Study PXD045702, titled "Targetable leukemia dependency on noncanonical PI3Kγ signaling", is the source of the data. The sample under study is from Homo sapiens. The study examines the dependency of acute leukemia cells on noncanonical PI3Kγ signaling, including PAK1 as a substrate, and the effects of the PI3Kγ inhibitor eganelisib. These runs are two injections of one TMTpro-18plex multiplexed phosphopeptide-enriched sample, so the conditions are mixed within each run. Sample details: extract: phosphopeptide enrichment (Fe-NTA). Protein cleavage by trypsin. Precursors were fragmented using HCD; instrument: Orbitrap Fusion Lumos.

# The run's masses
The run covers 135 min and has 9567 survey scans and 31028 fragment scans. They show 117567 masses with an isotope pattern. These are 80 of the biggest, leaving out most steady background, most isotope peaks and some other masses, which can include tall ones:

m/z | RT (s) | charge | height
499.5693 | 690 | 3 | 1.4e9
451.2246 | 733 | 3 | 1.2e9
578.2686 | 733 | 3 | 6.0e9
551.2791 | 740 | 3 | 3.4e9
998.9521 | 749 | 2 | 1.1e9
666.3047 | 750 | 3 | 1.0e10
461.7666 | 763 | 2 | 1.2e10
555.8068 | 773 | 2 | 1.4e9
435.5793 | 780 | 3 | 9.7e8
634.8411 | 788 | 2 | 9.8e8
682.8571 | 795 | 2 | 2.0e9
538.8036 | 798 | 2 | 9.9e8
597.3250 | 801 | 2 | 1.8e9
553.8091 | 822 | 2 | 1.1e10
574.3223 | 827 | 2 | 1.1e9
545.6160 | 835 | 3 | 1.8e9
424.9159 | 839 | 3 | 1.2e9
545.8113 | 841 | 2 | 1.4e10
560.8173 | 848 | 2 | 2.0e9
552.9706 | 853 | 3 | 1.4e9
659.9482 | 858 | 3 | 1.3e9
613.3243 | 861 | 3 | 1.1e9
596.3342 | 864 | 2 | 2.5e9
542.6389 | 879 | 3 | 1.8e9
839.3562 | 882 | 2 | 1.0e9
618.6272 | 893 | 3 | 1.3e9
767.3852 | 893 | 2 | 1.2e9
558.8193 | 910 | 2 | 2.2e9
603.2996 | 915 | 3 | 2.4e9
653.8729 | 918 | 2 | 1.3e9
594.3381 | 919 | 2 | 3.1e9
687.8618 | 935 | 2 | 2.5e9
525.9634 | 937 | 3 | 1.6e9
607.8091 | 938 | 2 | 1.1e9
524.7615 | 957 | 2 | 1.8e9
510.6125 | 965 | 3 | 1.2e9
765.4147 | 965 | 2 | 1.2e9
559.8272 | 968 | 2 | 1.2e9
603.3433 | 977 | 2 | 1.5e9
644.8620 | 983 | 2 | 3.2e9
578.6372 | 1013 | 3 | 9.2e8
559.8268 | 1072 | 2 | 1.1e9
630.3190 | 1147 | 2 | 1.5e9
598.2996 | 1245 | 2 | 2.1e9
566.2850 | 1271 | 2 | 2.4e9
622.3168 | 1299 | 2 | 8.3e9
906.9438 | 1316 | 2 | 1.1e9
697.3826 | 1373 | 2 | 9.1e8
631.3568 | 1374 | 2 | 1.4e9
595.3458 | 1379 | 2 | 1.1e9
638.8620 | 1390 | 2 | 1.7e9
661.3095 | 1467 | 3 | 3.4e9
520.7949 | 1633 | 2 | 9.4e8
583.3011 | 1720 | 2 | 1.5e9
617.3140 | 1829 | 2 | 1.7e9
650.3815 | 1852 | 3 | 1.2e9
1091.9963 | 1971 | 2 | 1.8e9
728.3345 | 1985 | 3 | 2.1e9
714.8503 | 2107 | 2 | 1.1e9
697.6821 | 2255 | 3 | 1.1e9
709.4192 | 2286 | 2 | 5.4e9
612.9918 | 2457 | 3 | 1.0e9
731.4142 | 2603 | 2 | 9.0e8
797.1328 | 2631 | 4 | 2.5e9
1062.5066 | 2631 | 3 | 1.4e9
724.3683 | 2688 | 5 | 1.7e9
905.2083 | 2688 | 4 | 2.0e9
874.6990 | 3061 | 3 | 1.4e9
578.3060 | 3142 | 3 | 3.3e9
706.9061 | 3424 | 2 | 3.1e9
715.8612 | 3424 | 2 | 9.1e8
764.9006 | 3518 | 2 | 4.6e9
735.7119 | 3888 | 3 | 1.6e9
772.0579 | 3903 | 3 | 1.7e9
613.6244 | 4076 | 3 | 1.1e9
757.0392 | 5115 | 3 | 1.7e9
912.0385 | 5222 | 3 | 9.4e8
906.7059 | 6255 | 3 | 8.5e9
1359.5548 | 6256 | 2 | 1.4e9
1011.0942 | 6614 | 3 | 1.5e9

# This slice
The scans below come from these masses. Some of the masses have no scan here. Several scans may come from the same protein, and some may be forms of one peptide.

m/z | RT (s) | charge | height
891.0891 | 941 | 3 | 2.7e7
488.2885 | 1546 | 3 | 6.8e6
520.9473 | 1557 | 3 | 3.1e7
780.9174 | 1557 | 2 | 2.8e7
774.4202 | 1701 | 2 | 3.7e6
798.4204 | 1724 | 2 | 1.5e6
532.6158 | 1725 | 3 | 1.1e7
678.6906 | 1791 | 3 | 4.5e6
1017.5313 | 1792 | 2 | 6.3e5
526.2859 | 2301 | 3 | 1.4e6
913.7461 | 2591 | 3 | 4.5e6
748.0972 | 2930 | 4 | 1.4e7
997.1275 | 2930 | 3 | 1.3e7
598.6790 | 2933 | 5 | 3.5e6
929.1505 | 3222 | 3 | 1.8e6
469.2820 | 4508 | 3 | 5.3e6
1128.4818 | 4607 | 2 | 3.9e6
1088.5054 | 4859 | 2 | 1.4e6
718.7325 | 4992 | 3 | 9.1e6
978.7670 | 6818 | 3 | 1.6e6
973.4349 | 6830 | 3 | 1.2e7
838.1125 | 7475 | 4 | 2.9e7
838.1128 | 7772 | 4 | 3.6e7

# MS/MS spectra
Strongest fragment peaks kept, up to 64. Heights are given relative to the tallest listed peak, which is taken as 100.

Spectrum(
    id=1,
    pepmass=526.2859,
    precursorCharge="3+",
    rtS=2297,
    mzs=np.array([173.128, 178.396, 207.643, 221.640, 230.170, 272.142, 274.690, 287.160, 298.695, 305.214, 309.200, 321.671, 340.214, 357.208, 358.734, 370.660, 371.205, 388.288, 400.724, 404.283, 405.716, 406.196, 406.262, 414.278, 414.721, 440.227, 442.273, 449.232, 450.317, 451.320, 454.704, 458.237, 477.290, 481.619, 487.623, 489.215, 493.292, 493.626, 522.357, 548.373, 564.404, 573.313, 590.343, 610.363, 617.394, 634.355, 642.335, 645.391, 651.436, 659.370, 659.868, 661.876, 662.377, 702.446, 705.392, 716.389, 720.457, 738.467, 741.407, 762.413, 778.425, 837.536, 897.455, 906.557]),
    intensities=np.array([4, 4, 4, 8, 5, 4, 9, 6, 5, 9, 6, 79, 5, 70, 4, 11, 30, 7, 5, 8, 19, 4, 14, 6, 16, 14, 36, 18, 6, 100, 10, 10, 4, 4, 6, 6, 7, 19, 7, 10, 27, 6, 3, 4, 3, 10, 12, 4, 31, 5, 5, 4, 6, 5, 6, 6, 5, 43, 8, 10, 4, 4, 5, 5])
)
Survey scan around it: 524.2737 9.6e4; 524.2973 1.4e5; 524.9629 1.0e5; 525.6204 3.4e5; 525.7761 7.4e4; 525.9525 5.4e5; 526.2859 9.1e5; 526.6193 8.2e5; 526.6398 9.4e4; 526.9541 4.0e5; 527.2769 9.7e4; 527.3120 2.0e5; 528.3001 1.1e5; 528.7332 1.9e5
Rank 1: [TMTpro]-HMS[Phospho]VSSIK[TMTpro]
Confidence: high
Source protein: Replication protein A 32 kDa subunit (RPA2, P15927)
Marked peaks: y1 451.32, y2 564.40, y3 651.44, y4 738.47, y5 837.54, b1 442.27, b1 2+ 221.64, b2 573.31, b2 2+ 287.16, b3 2+ 370.66, y4-H2O 720.46, y6-H3PO4 906.56, b3-H3PO4 642.34, b3-H3PO4 2+ 321.67, b4-H3PO4 741.41, b4-H3PO4 2+ 371.21, b5-H3PO4 2+ 414.72, b5-H2O 2+ 454.70, b6-H3PO4 2+ 458.24, a1 414.28, prec-H3PO4 3+ 493.63, cleaved tag 305.21

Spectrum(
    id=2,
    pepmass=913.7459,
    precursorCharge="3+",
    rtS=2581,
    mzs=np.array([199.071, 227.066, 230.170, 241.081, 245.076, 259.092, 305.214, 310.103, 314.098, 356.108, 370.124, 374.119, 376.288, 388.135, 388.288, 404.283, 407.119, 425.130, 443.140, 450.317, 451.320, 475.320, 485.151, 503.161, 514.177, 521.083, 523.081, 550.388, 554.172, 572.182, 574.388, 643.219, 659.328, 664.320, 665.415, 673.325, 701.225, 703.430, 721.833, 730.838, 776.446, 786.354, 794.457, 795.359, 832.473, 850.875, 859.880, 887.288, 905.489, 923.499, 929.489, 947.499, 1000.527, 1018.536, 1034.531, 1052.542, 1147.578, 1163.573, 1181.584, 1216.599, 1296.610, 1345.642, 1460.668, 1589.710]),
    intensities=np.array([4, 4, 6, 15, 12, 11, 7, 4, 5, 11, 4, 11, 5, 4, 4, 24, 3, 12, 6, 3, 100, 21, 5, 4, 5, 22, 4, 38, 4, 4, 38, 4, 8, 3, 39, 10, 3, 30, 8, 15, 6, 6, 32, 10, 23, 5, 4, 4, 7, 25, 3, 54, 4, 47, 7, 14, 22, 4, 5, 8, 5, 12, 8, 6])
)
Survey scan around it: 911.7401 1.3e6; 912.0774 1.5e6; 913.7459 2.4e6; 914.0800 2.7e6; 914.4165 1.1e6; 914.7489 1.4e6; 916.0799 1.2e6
Rank 1: [TMTpro]-VAVEEDAES[Phospho]EDEEEEDVK[TMTpro]
Confidence: high
Source protein: Nucleophosmin (NPM1, P06748)
Marked peaks: y1 451.32, y2 550.39, y3 665.42, y4 794.46, y5 923.50, y6 1052.54, y7 1181.58, y8 1296.61, b1 404.28, b2 475.32, b3 574.39, b4 703.43, b5 832.47, b6 947.50, b7 1018.54, b8 1147.58, y4-H2O 776.45, y5-H2O 905.49, y6-H2O 1034.53, y7-H2O 1163.57, b6-H2O 929.49, b7-H2O 1000.53, b9-H3PO4 1216.60, b10-H3PO4 1345.64, b11-H3PO4 1460.67, b12-H3PO4 1589.71, a1 376.29, internal ED-H2O 227.07, internal EE-H2O 241.08, internal ED 245.08, internal EE 259.09, internal EED-H2O 356.11, internal EEE-H2O 370.12, internal EED 374.12, internal EEE 388.14, internal EDEE 503.16, cleaved tag 305.21

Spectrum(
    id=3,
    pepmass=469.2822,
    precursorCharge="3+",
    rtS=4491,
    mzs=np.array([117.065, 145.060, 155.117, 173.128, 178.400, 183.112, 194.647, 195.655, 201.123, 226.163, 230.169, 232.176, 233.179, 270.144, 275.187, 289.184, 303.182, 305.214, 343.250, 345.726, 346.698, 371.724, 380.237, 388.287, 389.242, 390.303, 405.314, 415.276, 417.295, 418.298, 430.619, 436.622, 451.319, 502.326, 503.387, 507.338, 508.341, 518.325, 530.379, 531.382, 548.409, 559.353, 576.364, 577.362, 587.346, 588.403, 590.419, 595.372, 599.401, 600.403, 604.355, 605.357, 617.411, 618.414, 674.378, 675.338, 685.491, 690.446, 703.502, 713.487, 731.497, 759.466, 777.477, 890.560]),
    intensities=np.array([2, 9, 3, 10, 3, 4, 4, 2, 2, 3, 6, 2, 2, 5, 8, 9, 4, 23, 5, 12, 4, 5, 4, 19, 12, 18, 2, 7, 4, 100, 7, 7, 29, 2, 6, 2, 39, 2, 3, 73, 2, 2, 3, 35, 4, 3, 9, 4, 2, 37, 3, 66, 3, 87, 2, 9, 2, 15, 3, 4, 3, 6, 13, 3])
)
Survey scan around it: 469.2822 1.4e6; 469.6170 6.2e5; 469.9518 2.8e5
Rank 1: [TMTpro]-LLSIS[Phospho]GK[TMTpro]
Confidence: medium
Competing matches: [TMTpro]-LLSLS[Phospho]GK[TMTpro] [very low]
I/L variants: identical fragment masses.
Source protein: Nucleophosmin (NPM1, P06748) (or a close relative)
Marked peaks (first sequence): y1 451.32, y1 2+ 226.16, y2 508.34, y3 675.34, b1 418.30, b2 531.38, b3 618.41, b4 731.50, y3-H3PO4 577.36, y3-H3PO4 2+ 289.18, y4-H3PO4 690.45, y4-H3PO4 2+ 345.73, y5-H3PO4 777.48, y5-H3PO4 2+ 389.24, y6-H3PO4 890.56, b3-H2O 600.40, b4-H2O 713.49, a1 390.30, a2 503.39, a3 590.42, a4 703.50, prec-H3PO4 3+ 436.62, internal LS-CO 173.13, internal LS-H2O 183.11, internal LS 201.12, cleaved tag 305.21

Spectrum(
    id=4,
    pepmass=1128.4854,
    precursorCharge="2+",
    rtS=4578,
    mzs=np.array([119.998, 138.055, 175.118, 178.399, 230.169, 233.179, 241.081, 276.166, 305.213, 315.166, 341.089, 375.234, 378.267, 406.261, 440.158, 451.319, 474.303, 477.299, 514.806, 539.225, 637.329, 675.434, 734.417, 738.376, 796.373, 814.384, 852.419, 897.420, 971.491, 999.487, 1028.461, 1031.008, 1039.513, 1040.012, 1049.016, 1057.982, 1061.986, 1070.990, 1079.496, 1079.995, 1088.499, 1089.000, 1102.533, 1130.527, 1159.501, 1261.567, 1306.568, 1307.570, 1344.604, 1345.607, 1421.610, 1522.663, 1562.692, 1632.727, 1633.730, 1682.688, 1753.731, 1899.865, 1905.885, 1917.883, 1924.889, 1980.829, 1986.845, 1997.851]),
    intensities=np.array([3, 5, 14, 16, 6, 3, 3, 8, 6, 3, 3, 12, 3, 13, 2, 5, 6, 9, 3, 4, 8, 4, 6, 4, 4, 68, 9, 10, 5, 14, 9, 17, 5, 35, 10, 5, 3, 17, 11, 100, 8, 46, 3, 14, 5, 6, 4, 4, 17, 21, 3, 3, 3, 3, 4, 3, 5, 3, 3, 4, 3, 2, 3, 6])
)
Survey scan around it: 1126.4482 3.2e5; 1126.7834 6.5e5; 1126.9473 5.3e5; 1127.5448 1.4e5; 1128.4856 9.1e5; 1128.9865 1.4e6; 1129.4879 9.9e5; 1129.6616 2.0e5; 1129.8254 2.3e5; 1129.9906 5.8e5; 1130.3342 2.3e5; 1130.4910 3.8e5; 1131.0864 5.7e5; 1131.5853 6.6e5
Rank 1: [TMTpro]-TAC[Carbamidomethyl]TNFMMT[Phospho]PY[Phospho]VVTR
Confidence: high
Source protein: Mitogen-activated protein kinase 9 (MAPK9, P45984)
Marked peaks: y1 175.12, y2 276.17, y3 375.23, y4 474.30, y6 814.38, b1 406.26, b2 477.30, b3 637.33, b4 738.38, b5 852.42, b6 999.49, b7 1130.53, b8 1261.57, y6-H2O 796.37, y7-H3PO4 897.42, y8-H3PO4 1028.46, y9-H3PO4 1159.50, y10-H3PO4 1306.57, b9-H3PO4 1344.60, a1 378.27, a6 971.49, a7 1102.53, prec-H3PO4 2+ 1079.50, internal PY[Phospho]V 440.16, internal PY[Phospho]VV 539.23, cleaved tag 305.21, y10-H3PO4 M+1 1307.57, b9-H3PO4 M+1 1345.61

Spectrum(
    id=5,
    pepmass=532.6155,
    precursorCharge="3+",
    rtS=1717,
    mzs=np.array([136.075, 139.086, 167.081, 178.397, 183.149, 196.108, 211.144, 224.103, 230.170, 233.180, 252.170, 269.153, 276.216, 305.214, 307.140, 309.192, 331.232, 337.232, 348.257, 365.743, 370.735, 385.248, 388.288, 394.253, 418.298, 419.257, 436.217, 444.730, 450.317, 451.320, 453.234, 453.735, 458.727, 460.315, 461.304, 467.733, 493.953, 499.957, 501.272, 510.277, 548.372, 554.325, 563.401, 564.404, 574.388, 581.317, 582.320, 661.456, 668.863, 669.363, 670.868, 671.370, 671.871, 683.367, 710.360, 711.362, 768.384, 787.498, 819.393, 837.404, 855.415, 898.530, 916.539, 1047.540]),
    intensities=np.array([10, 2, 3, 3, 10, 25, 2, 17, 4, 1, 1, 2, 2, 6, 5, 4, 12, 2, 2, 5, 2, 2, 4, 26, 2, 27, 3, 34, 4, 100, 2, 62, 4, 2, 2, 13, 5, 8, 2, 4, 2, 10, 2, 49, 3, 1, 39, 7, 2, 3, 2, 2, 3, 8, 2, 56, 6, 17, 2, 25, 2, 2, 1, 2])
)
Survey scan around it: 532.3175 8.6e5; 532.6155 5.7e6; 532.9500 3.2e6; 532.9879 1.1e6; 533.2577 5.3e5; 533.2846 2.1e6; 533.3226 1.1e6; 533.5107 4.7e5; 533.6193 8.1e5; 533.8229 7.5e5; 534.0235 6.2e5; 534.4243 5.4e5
Rank 1: [TMTpro]-NYEGS[Phospho]PIK[TMTpro]
Confidence: high
Source protein: Nucleophosmin (NPM1, P06748)
Marked peaks: y1 451.32, y2 564.40, y3 661.46, y3 2+ 331.23, b1 419.26, b2 582.32, b3 711.36, b4 768.38, y4-H3PO4 2+ 365.74, y5-H3PO4 787.50, y5-H3PO4 2+ 394.25, y6-H3PO4 916.54, b5-H3PO4 837.40, b7-H3PO4 1047.54, a2 554.33, a3 683.37, prec-H3PO4 3+ 499.96, internal PI-CO 183.15, internal PI 211.14, immonium Y 136.08, cleaved tag 305.21

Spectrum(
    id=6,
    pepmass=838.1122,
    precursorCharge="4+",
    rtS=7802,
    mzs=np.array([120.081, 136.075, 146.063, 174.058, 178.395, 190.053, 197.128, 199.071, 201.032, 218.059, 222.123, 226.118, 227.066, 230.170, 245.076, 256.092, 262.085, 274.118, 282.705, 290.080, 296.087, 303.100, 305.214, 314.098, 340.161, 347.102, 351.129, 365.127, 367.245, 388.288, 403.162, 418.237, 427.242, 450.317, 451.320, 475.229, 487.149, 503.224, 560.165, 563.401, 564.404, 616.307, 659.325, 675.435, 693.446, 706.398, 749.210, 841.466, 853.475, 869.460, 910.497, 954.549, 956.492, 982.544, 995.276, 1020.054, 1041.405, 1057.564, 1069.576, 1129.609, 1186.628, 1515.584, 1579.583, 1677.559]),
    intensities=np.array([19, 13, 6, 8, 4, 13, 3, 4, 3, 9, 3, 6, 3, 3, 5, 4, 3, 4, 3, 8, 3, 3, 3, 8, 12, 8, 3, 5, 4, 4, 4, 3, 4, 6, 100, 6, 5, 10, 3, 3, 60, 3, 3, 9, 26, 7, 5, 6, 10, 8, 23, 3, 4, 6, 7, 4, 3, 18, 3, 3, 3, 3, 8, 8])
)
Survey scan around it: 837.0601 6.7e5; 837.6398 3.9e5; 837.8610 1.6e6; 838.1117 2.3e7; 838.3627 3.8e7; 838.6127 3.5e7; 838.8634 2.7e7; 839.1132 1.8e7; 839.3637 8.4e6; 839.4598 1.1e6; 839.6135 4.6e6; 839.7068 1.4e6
Rank 1: [Acetyl]-MEDS[Phospho]M[Oxidation]DMDMSPLRPQNYLFGC[Carbamidomethyl]ELK[TMTpro]
Confidence: medium
Competing matches: [Acetyl]-MEDSM[Oxidation]DMDMS[Phospho]PLRPQNYLFGC[Carbamidomethyl]ELK[TMTpro] [very low]
The site of the modification is ambiguous.
Source protein: Nucleophosmin (NPM1, P06748)
Marked peaks (first sequence): y1 451.32, y2 564.40, y2 2+ 282.71, y3 693.45, y4 853.48, y4 2+ 427.24, y5 910.50, y6 1057.56, y14 2+ 1020.05, b1 174.06, b2 303.10, b13 1677.56, y3-H2O 675.44, y4-H2O 2+ 418.24, b4-H3PO4 487.15, b6-H3PO4 749.21, b8-H3PO4 995.28, b13-H3PO4 1579.58, b17-H3PO4 2+ 1041.41, a1 146.06, internal GC[Carbamidomethyl] 218.06, internal PQ 226.12, internal ED-H2O 227.07, internal ED 245.08, internal C[Carbamidomethyl]E-CO 262.09, internal C[Carbamidomethyl]E 290.08, internal PQN 340.16, internal GC[Carbamidomethyl]E 347.10, internal FGC[Carbamidomethyl] 365.13, internal PLR 367.25, internal C[Carbamidomethyl]EL 403.16, internal PQNY 503.22, internal PQNYL 616.31, internal PLRPQN 706.40, immonium F 120.08, immonium Y 136.08, cleaved tag 305.21

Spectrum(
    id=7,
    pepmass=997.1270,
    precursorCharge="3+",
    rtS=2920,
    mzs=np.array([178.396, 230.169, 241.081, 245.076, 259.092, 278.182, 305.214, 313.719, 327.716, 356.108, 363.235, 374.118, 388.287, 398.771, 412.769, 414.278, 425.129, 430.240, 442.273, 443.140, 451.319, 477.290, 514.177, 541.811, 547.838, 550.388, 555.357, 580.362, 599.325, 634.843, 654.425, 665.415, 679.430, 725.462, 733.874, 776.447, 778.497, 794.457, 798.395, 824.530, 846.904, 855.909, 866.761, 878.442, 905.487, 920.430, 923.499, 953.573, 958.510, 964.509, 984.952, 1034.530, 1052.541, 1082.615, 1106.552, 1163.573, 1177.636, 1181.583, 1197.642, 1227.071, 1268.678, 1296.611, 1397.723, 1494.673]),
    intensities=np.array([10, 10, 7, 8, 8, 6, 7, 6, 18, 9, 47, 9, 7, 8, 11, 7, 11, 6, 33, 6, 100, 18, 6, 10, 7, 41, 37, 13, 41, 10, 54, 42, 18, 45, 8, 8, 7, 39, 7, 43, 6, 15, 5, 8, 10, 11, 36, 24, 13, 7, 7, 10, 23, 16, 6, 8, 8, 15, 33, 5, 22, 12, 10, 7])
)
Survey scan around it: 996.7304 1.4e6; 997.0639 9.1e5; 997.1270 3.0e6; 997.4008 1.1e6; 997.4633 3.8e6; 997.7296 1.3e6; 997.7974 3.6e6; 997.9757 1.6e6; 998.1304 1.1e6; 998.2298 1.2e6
Against scan 2, the neutral mass is about 250.14 Da heavier. Shared peaks include scan 2's y1, y2, y3, y4, y5, y6, y7 and y8. Shifted by that mass: that scan's b1 to 654.43 (b3 here), b2 to 725.46 (b4 here), b3 to 824.53 (b5 here), b4 to 953.57 (b6 here), b5 to 1082.62 (b7 here).
Rank 1: [TMTpro]-HLVAVEEDAES[Phospho]EDEEEEDVK[TMTpro]
Confidence: high
Source protein: Nucleophosmin (NPM1, P06748)
Marked peaks: y1 451.32, y2 550.39, y3 665.42, y4 794.46, y5 923.50, y6 1052.54, y7 1181.58, y8 1296.61, b1 442.27, b2 555.36, b2 2+ 278.18, b3 654.43, b3 2+ 327.72, b4 725.46, b4 2+ 363.24, b5 824.53, b5 2+ 412.77, b6 953.57, b6 2+ 477.29, b7 1082.62, b7 2+ 541.81, b8 1197.64, b8 2+ 599.33, b9 1268.68, b9 2+ 634.84, b10 1397.72, y4-H2O 776.45, y5-H2O 905.49, y6-H2O 1034.53, y7-H2O 1163.57, y10-H3PO4 1494.67, b11-H3PO4 2+ 733.87, b12-H3PO4 2+ 798.40, b13-H3PO4 2+ 855.91, b14-H3PO4 2+ 920.43, b15-H3PO4 2+ 984.95, a1 414.28, internal EE-H2O 241.08, internal ED 245.08, internal EE 259.09, internal EED-H2O 356.11, internal EED 374.12, cleaved tag 305.21

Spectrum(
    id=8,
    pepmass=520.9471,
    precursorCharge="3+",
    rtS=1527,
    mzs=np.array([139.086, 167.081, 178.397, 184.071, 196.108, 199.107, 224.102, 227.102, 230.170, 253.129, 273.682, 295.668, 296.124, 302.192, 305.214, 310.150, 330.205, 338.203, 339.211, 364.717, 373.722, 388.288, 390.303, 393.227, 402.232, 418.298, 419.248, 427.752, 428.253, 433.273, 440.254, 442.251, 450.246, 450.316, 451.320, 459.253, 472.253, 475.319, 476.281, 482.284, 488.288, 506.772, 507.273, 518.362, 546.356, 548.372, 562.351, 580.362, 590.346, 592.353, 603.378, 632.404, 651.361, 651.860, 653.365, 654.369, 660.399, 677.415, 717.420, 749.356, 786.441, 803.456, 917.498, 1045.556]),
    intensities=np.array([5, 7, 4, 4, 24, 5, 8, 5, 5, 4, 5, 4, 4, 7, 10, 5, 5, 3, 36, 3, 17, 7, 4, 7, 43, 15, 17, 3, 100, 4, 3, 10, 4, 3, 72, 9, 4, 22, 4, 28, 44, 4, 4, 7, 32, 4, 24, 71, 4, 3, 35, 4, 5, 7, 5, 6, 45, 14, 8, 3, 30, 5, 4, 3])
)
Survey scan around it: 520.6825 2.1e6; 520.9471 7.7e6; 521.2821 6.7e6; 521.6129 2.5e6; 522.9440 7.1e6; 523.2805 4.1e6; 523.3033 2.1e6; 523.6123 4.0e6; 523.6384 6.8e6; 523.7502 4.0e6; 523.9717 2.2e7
Rank 1: [TMTpro]-LGAGGGS[Phospho]PEK[TMTpro]
Confidence: high
Source protein: E3 ubiquitin-protein ligase CHIP (STUB1, Q9UNE7)
Marked peaks: y1 451.32, y2 580.36, y3 677.42, y3 2+ 339.21, b1 418.30, b2 475.32, b3 546.36, b4 603.38, b5 660.40, b6 717.42, y2-H2O 562.35, y3-H2O 2+ 330.21, y4-H3PO4 2+ 373.72, y5-H3PO4 803.46, y5-H3PO4 2+ 402.23, y7-H3PO4 917.50, y7-H3PO4 2+ 459.25, y9-H3PO4 1045.56, b7-H3PO4 786.44, a1 390.30, a3 518.36, a5 632.40, prec-H3PO4 3+ 488.29, internal PE-CO 199.11, internal PE 227.10, cleaved tag 305.21

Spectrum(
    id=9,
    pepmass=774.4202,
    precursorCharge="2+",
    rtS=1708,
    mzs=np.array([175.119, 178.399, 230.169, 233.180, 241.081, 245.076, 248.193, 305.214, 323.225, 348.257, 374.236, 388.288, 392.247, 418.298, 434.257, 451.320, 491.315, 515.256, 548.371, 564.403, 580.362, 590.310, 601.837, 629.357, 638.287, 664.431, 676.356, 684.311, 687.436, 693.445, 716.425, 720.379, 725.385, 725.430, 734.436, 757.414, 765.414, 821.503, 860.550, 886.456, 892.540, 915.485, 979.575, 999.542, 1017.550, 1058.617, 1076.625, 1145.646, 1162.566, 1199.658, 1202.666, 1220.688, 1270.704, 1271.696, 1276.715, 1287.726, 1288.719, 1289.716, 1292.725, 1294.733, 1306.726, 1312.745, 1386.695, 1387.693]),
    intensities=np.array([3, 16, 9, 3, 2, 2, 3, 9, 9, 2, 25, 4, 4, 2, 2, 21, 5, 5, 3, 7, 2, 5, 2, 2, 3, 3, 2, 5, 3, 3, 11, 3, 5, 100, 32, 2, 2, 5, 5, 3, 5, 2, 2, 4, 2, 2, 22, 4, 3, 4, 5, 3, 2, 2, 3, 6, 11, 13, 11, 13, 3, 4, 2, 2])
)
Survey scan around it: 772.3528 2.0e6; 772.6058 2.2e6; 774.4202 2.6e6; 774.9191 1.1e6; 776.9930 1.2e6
Rank 1: [TMTpro]-S[Phospho]PSAQELK[TMTpro]
Confidence: high
Source protein: E3 ubiquitin-protein ligase CHIP (STUB1, Q9UNE7) (or a close relative)
Marked peaks: y1 451.32, y2 564.40, y3 693.45, y4 821.50, y5 892.54, y6 979.58, y7 1076.63, y7-H2O 1058.62, b3-H2O 638.29, b4-H3PO4 629.36, b5-H3PO4 757.41, b6-H3PO4 886.46, b7-H3PO4 999.54, prec-H3PO4 2+ 725.43, prec-H2O 2+ 765.41, cleaved tag 305.21

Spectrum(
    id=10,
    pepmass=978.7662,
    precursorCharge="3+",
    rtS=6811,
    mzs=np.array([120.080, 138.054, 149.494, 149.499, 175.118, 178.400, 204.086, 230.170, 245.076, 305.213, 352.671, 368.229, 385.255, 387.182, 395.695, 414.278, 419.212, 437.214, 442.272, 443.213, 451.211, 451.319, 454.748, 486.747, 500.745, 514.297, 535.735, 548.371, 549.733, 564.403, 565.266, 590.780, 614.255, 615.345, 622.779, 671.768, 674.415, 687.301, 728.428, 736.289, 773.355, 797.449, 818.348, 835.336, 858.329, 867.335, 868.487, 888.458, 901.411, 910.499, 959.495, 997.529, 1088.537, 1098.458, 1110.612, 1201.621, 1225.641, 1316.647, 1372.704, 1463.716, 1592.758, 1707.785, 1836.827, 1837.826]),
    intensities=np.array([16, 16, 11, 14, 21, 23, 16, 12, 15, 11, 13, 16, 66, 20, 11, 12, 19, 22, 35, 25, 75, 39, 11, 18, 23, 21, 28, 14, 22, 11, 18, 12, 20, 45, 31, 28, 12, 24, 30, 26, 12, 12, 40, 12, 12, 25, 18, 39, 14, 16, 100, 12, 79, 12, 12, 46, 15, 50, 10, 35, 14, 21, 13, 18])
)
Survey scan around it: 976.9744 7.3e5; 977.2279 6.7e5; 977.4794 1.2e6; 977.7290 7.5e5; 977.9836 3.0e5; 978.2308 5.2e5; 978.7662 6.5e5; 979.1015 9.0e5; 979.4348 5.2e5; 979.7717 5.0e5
Rank 1: [TMTpro]-HM[Oxidation]DS[Phospho]QVEDEFDLEAC[Carbamidomethyl]LTEPLR
Confidence: high
Source protein: Histone RNA hairpin-binding protein (SLBP, Q14493)
Marked peaks: y1 175.12, y3 385.26, y4 514.30, y5 615.35, y6 728.43, y7 888.46, y8 959.50, y9 1088.54, y10 1201.62, y11 1316.65, y12 1463.72, y13 1592.76, y14 1707.79, y15 1836.83, b1 442.27, b3 2+ 352.67, b6 1098.46, b6 2+ 549.73, b7 2+ 614.26, b8 2+ 671.77, b9 2+ 736.29, b11 2+ 867.34, y3-NH3 368.23, b4-H3PO4 773.36, b4-H3PO4 2+ 387.18, b5-H3PO4 901.41, b5-H3PO4 2+ 451.21, b6-H3PO4 2+ 500.75, b7-H3PO4 2+ 565.27, b8-H3PO4 2+ 622.78, b9-H3PO4 2+ 687.30, b11-H3PO4 2+ 818.35, b11-H2O 2+ 858.33, a1 414.28, internal ED 245.08, immonium F 120.08, cleaved tag 305.21, y15 M+1 1837.83

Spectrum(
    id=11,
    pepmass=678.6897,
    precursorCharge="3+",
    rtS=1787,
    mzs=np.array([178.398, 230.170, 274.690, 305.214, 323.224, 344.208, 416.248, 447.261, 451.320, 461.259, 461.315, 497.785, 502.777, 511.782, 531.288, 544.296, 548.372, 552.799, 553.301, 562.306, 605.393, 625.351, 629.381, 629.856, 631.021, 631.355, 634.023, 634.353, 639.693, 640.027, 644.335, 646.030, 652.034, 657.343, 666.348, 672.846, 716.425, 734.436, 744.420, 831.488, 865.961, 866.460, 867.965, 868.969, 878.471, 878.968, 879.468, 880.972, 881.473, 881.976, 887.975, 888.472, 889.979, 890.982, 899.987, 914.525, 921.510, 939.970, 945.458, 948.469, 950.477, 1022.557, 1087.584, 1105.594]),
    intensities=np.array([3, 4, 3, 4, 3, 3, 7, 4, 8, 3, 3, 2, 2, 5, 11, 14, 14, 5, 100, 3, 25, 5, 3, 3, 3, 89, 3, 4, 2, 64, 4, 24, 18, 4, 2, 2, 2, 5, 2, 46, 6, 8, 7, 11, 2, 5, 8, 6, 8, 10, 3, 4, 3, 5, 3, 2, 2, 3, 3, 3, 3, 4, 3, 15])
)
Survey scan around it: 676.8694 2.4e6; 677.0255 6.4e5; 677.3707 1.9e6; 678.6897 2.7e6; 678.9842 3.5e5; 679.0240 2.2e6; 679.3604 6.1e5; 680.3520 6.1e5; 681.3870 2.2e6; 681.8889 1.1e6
Rank 1: [TMTpro]-RPESFTT[Phospho]PEGPK[TMTpro]
Confidence: high
Source protein: Histone RNA hairpin-binding protein (SLBP, Q14493)
Marked peaks: y1 451.32, y2 548.37, y2 2+ 274.69, y3 605.39, y4 734.44, y5 831.49, y5 2+ 416.25, b1 461.32, b3 2+ 344.21, b5 921.51, b5 2+ 461.26, b6 1022.56, b6 2+ 511.78, y4-H2O 716.43, y6-H3PO4 914.53, b6-H2O 2+ 502.78, b7-H3PO4 1105.59, b7-H3PO4 2+ 553.30, b9-H3PO4 2+ 666.35, prec-H3PO4 3+ 646.03, cleaved tag 305.21

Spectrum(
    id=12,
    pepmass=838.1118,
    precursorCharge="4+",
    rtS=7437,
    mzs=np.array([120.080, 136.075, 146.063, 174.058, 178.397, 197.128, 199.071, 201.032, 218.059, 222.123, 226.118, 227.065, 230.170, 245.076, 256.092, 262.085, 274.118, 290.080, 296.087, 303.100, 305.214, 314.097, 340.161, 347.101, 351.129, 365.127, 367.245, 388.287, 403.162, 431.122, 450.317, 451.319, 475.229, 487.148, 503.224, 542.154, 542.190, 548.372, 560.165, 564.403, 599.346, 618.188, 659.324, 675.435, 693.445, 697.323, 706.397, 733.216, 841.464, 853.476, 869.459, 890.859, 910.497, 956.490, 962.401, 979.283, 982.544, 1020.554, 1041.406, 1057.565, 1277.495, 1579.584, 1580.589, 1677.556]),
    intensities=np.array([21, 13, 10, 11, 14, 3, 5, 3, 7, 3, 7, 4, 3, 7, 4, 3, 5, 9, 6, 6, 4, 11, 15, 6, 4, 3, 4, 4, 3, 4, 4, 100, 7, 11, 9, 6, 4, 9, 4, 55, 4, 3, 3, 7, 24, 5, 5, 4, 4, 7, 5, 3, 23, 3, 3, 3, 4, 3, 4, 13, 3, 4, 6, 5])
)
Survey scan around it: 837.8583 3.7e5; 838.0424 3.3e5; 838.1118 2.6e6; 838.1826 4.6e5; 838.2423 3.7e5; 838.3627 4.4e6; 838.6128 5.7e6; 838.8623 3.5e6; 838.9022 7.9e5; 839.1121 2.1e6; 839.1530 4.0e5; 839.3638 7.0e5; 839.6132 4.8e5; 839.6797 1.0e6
Rank 1: [Acetyl]-MEDSMDMDM[Oxidation]S[Phospho]PLRPQNYLFGC[Carbamidomethyl]ELK[TMTpro]
Confidence: medium
Competing matches: [Acetyl]-MEDSMDM[Oxidation]DMS[Phospho]PLRPQNYLFGC[Carbamidomethyl]ELK[TMTpro] [very low]
The site of the modification is ambiguous.
Source protein: Nucleophosmin (NPM1, P06748)
Marked peaks (first sequence): y1 451.32, y2 564.40, y3 693.45, y4 853.48, y5 910.50, y6 1057.57, b1 174.06, b2 303.10, b13 1677.56, y3-H2O 675.44, b4-H2O 487.15, b5-H2O 618.19, b6-H2O 733.22, b8-H2O 979.28, b13-H3PO4 1579.58, b17-H3PO4 2+ 1041.41, a1 146.06, internal GC[Carbamidomethyl] 218.06, internal PQ 226.12, internal ED-H2O 227.07, internal ED 245.08, internal C[Carbamidomethyl]E-CO 262.09, internal C[Carbamidomethyl]E 290.08, internal PQN 340.16, internal GC[Carbamidomethyl]E 347.10, internal FGC[Carbamidomethyl] 365.13, internal PLR 367.25, internal C[Carbamidomethyl]EL 403.16, internal PQNY 503.22, internal PLRPQN 706.40, immonium F 120.08, immonium Y 136.08, cleaved tag 305.21, b13-H3PO4 M+1 1580.59

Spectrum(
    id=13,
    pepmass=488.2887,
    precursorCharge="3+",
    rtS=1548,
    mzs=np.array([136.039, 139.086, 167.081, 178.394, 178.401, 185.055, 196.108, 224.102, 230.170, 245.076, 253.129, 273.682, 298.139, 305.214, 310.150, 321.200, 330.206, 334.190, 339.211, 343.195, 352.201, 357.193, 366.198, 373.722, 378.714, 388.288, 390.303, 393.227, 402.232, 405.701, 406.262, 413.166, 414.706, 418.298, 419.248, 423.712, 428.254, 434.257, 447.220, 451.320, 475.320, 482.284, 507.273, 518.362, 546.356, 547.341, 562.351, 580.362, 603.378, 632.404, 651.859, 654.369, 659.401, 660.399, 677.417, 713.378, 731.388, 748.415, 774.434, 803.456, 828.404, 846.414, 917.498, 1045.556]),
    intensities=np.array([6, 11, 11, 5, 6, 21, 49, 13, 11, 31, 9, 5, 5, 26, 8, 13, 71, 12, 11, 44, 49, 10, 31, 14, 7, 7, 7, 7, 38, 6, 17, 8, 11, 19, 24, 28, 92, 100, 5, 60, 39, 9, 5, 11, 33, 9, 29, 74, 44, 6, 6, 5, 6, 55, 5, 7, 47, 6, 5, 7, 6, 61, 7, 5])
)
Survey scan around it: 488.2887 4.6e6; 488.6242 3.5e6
Against scan 8, the neutral mass is about 97.98 Da lighter. Shared peaks include that scan's b2, b3, b4, b5, y1, y2, y3 and y3 2+.
Rank 1: [TMTpro]-LGAGGGS[Dehydrated]PEK[TMTpro]
Confidence: fairly high
Source protein: E3 ubiquitin-protein ligase CHIP (STUB1, Q9UNE7)
Marked peaks: y1 451.32, y2 580.36, y3 677.42, y3 2+ 339.21, y4 2+ 373.72, y5 803.46, y5 2+ 402.23, y7 917.50, y9 1045.56, b1 418.30, b2 475.32, b3 546.36, b4 603.38, b5 660.40, y2-H2O 562.35, y3-H2O 659.40, y3-H2O 2+ 330.21, y5-H2O 2+ 393.23, a1 390.30, a3 518.36, a5 632.40, prec-H2O 3+ 482.28, internal GS[Dehydrated]P 224.10, cleaved tag 305.21

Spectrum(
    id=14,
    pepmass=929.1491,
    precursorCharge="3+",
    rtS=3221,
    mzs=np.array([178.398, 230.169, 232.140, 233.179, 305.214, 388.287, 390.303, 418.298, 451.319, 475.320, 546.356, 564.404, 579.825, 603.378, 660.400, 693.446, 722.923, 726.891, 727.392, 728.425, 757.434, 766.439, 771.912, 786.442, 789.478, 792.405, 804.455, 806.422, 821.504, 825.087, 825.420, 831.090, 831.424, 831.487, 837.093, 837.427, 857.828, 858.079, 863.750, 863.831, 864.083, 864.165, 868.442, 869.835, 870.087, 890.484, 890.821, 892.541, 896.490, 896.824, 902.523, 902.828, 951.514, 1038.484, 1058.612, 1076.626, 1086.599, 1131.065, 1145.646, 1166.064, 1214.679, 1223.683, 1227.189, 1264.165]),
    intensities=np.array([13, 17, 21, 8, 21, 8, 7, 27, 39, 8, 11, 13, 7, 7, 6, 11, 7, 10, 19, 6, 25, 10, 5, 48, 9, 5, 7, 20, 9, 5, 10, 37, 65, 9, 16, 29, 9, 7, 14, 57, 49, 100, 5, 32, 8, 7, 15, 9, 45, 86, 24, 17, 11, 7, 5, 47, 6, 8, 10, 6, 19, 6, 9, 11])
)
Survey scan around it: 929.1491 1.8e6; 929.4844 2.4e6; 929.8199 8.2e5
Against scan 8, the neutral mass is about 1224.61 Da heavier. The peaks in common include that scan's b1, b2, b3, b4, b5 and y1. Shifted by that mass, divided by the ion's charge: scan 8's y3 2+ to 951.51 (y11 2+ here).
Rank 1: [TMTpro]-LGAGGGS[Phospho]PEK[TMTpro]S[Phospho]PSAQELK[TMTpro]
Confidence: high
Source protein: E3 ubiquitin-protein ligase CHIP (STUB1, Q9UNE7)
Marked peaks: y1 451.32, y2 564.40, y3 693.45, y4 821.50, y5 892.54, y7 1076.63, y11 2+ 951.51, b1 418.30, b2 475.32, b3 546.36, b4 603.38, b5 660.40, b10 2+ 771.91, y7-H2O 1058.61, y8-H3PO4 1145.65, y9-H3PO4 2+ 789.48, y11-H3PO4 2+ 902.52, b7-H3PO4 786.44, b10-H3PO4 2+ 722.92, b11-H3PO4 2+ 806.42, b15-NH3 2+ 1038.48, a1 390.30, prec-H3PO4 3+ 896.49, cleaved tag 305.21, prec-H3PO4 3+ M+1 896.82

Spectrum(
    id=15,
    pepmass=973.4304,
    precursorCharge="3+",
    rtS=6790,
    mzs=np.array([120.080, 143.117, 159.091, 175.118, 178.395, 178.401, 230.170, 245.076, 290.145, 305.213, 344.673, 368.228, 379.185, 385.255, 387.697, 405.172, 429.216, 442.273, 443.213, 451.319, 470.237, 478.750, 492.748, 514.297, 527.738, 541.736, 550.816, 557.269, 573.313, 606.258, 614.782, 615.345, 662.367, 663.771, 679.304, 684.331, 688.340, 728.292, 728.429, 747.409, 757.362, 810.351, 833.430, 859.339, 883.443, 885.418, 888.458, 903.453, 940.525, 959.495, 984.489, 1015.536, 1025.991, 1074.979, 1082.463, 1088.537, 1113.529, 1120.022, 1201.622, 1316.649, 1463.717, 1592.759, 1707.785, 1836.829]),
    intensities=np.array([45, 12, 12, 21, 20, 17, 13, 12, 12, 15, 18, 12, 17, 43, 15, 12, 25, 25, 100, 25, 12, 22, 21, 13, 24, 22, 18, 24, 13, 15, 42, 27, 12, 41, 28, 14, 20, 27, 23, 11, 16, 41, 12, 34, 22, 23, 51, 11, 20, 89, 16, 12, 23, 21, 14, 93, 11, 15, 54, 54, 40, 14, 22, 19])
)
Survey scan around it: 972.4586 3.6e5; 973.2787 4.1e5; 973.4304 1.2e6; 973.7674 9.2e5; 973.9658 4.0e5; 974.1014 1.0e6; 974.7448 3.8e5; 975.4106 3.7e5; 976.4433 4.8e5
Against scan 10, the neutral mass is about 16.01 Da lighter. Shared peaks include that scan's y8, y9, y10, y11, y12, y13, y14 and y15. Moved by the same mass, divided by the ion's charge: scan 10's b3 2+ to 344.67, b6 to 1082.46, b6 2+ to 541.74, b7 2+ to 606.26, b8 2+ to 663.77.
Rank 1: [TMTpro]-HMDS[Phospho]QVEDEFDLEAC[Carbamidomethyl]LTEPLR
Confidence: high
Source protein: Histone RNA hairpin-binding protein (SLBP, Q14493)
Marked peaks: y1 175.12, y3 385.26, y4 514.30, y5 615.35, y6 728.43, y7 888.46, y8 959.50, y9 1088.54, y10 1201.62, y11 1316.65, y12 1463.72, y13 1592.76, y14 1707.79, y15 1836.83, b1 442.27, b2 573.31, b3 688.34, b3 2+ 344.67, b6 1082.46, b6 2+ 541.74, b7 2+ 606.26, b8 2+ 663.77, b9 2+ 728.29, b11 2+ 859.34, y3-NH3 368.23, b4-H3PO4 757.36, b4-H3PO4 2+ 379.19, b5-H3PO4 885.42, b5-H3PO4 2+ 443.21, b6-H3PO4 984.49, b6-H3PO4 2+ 492.75, b7-H3PO4 1113.53, b7-H3PO4 2+ 557.27, b8-H3PO4 2+ 614.78, b9-H3PO4 2+ 679.30, b11-H3PO4 2+ 810.35, internal ED 245.08, immonium F 120.08, cleaved tag 305.21

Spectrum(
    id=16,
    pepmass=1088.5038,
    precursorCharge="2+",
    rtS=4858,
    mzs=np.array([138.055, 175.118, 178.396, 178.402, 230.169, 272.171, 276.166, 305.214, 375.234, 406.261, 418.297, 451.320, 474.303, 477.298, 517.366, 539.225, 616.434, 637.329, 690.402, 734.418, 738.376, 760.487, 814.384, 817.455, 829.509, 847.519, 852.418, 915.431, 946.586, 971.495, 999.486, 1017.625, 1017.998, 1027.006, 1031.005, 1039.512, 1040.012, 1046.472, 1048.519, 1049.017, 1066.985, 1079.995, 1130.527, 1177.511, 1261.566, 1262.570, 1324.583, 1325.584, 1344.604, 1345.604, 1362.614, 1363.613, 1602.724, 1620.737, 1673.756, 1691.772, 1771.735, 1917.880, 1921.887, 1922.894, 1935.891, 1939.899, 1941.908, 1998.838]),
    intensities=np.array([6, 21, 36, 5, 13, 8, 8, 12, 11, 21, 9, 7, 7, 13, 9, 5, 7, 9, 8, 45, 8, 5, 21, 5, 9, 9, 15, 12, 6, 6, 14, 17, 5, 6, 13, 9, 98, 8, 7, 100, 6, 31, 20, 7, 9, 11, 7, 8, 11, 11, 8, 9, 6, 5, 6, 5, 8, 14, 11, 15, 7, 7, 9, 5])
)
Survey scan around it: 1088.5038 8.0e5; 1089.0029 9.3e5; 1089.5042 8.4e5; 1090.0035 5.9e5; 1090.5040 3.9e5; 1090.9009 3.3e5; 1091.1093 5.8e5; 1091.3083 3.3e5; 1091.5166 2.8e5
Against scan 4, the neutral mass is about 79.96 Da lighter. Recurring here: scan 4's b6, b7, b8, y1, y2, y3, y4 and y6.
Rank 1: [TMTpro]-TAC[Carbamidomethyl]TNFMMTPY[Phospho]VVTR
Confidence: medium
Competing matches: [TMTpro]-TAC[Carbamidomethyl]TNFMMT[Phospho]PYVVTR [very low]
The site of the modification is ambiguous.
Source protein: Mitogen-activated protein kinase 9 (MAPK9, P45984)
Marked peaks (first sequence): y1 175.12, y2 276.17, y3 375.23, y4 474.30, y6 814.38, y7 915.43, y8 1046.47, y9 1177.51, y10 1324.58, b1 406.26, b2 477.30, b3 637.33, b4 738.38, b5 852.42, b6 999.49, b7 1130.53, b8 1261.57, b9 1362.61, b9-H2O 1344.60, a6 971.50, prec-H3PO4 2+ 1039.51, prec-NH3 2+ 1080.00, internal PY[Phospho]VV 539.23, cleaved tag 305.21, b8 M+1 1262.57, y10 M+1 1325.58, b9-H2O M+1 1345.60, b9 M+1 1363.61

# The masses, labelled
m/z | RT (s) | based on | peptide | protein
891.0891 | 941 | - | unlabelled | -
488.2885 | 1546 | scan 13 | [TMTpro]-LGAGGGS[Dehydrated]PEK[TMTpro] | STUB1
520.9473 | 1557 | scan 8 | [TMTpro]-LGAGGGS[Phospho]PEK[TMTpro] | STUB1
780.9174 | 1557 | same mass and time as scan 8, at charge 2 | [TMTpro]-LGAGGGS[Phospho]PEK[TMTpro] | STUB1
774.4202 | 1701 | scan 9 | [TMTpro]-S[Phospho]PSAQELK[TMTpro] | STUB1 (or a close relative)
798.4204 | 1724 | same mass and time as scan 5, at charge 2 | [TMTpro]-NYEGS[Phospho]PIK[TMTpro] | NPM1
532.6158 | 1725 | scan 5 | [TMTpro]-NYEGS[Phospho]PIK[TMTpro] | NPM1
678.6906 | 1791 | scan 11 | [TMTpro]-RPESFTT[Phospho]PEGPK[TMTpro] | SLBP
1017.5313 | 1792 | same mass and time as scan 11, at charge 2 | [TMTpro]-RPESFTT[Phospho]PEGPK[TMTpro] | SLBP
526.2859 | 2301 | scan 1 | [TMTpro]-HMS[Phospho]VSSIK[TMTpro] | RPA2
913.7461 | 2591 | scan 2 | [TMTpro]-VAVEEDAES[Phospho]EDEEEEDVK[TMTpro] | NPM1
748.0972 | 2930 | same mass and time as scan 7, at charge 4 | [TMTpro]-HLVAVEEDAES[Phospho]EDEEEEDVK[TMTpro] | NPM1
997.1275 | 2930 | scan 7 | [TMTpro]-HLVAVEEDAES[Phospho]EDEEEEDVK[TMTpro] | NPM1
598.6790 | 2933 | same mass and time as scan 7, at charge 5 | [TMTpro]-HLVAVEEDAES[Phospho]EDEEEEDVK[TMTpro] | NPM1
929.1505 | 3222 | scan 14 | [TMTpro]-LGAGGGS[Phospho]PEK[TMTpro]S[Phospho]PSAQELK[TMTpro] | STUB1
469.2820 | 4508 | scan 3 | [TMTpro]-LLSIS[Phospho]GK[TMTpro] (I or L uncertain) | NPM1 (or a close relative)
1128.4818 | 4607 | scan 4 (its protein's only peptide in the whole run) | [TMTpro]-TAC[Carbamidomethyl]TNFMMT[Phospho]PY[Phospho]VVTR | MAPK9 (rests on one peptide)
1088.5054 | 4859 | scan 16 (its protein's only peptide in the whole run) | [TMTpro]-TAC[Carbamidomethyl]TNFMMTPY[Phospho]VVTR (site uncertain) | MAPK9 (rests on one peptide)
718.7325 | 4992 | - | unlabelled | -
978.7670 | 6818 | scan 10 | [TMTpro]-HM[Oxidation]DS[Phospho]QVEDEFDLEAC[Carbamidomethyl]LTEPLR | SLBP
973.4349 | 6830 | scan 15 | [TMTpro]-HMDS[Phospho]QVEDEFDLEAC[Carbamidomethyl]LTEPLR | SLBP
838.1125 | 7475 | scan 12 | [Acetyl]-MEDSMDMDM[Oxidation]S[Phospho]PLRPQNYLFGC[Carbamidomethyl]ELK[TMTpro] (site uncertain) | NPM1
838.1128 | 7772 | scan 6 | [Acetyl]-MEDS[Phospho]M[Oxidation]DMDMSPLRPQNYLFGC[Carbamidomethyl]ELK[TMTpro] (site uncertain) | NPM1

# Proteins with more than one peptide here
- Scans 2, 3, 5, 6, 7 and 12: 5 peptides of Nucleophosmin (NPM1, P06748). These scans cover residues 1-24, 66-73 and 115-141 of its 294 residues. 1 of the peptides could also come from a close relative.
- Scans 8, 9, 13 and 14: 3 peptides of E3 ubiquitin-protein ligase CHIP (STUB1, Q9UNE7). These scans cover residues 13-30 of its 303 residues. 1 of the peptides could also come from a close relative.
- Scans 10, 11 and 15: 2 peptides of Histone RNA hairpin-binding protein (SLBP, Q14493). These scans cover residues 56-67 and 244-264 of its 270 residues.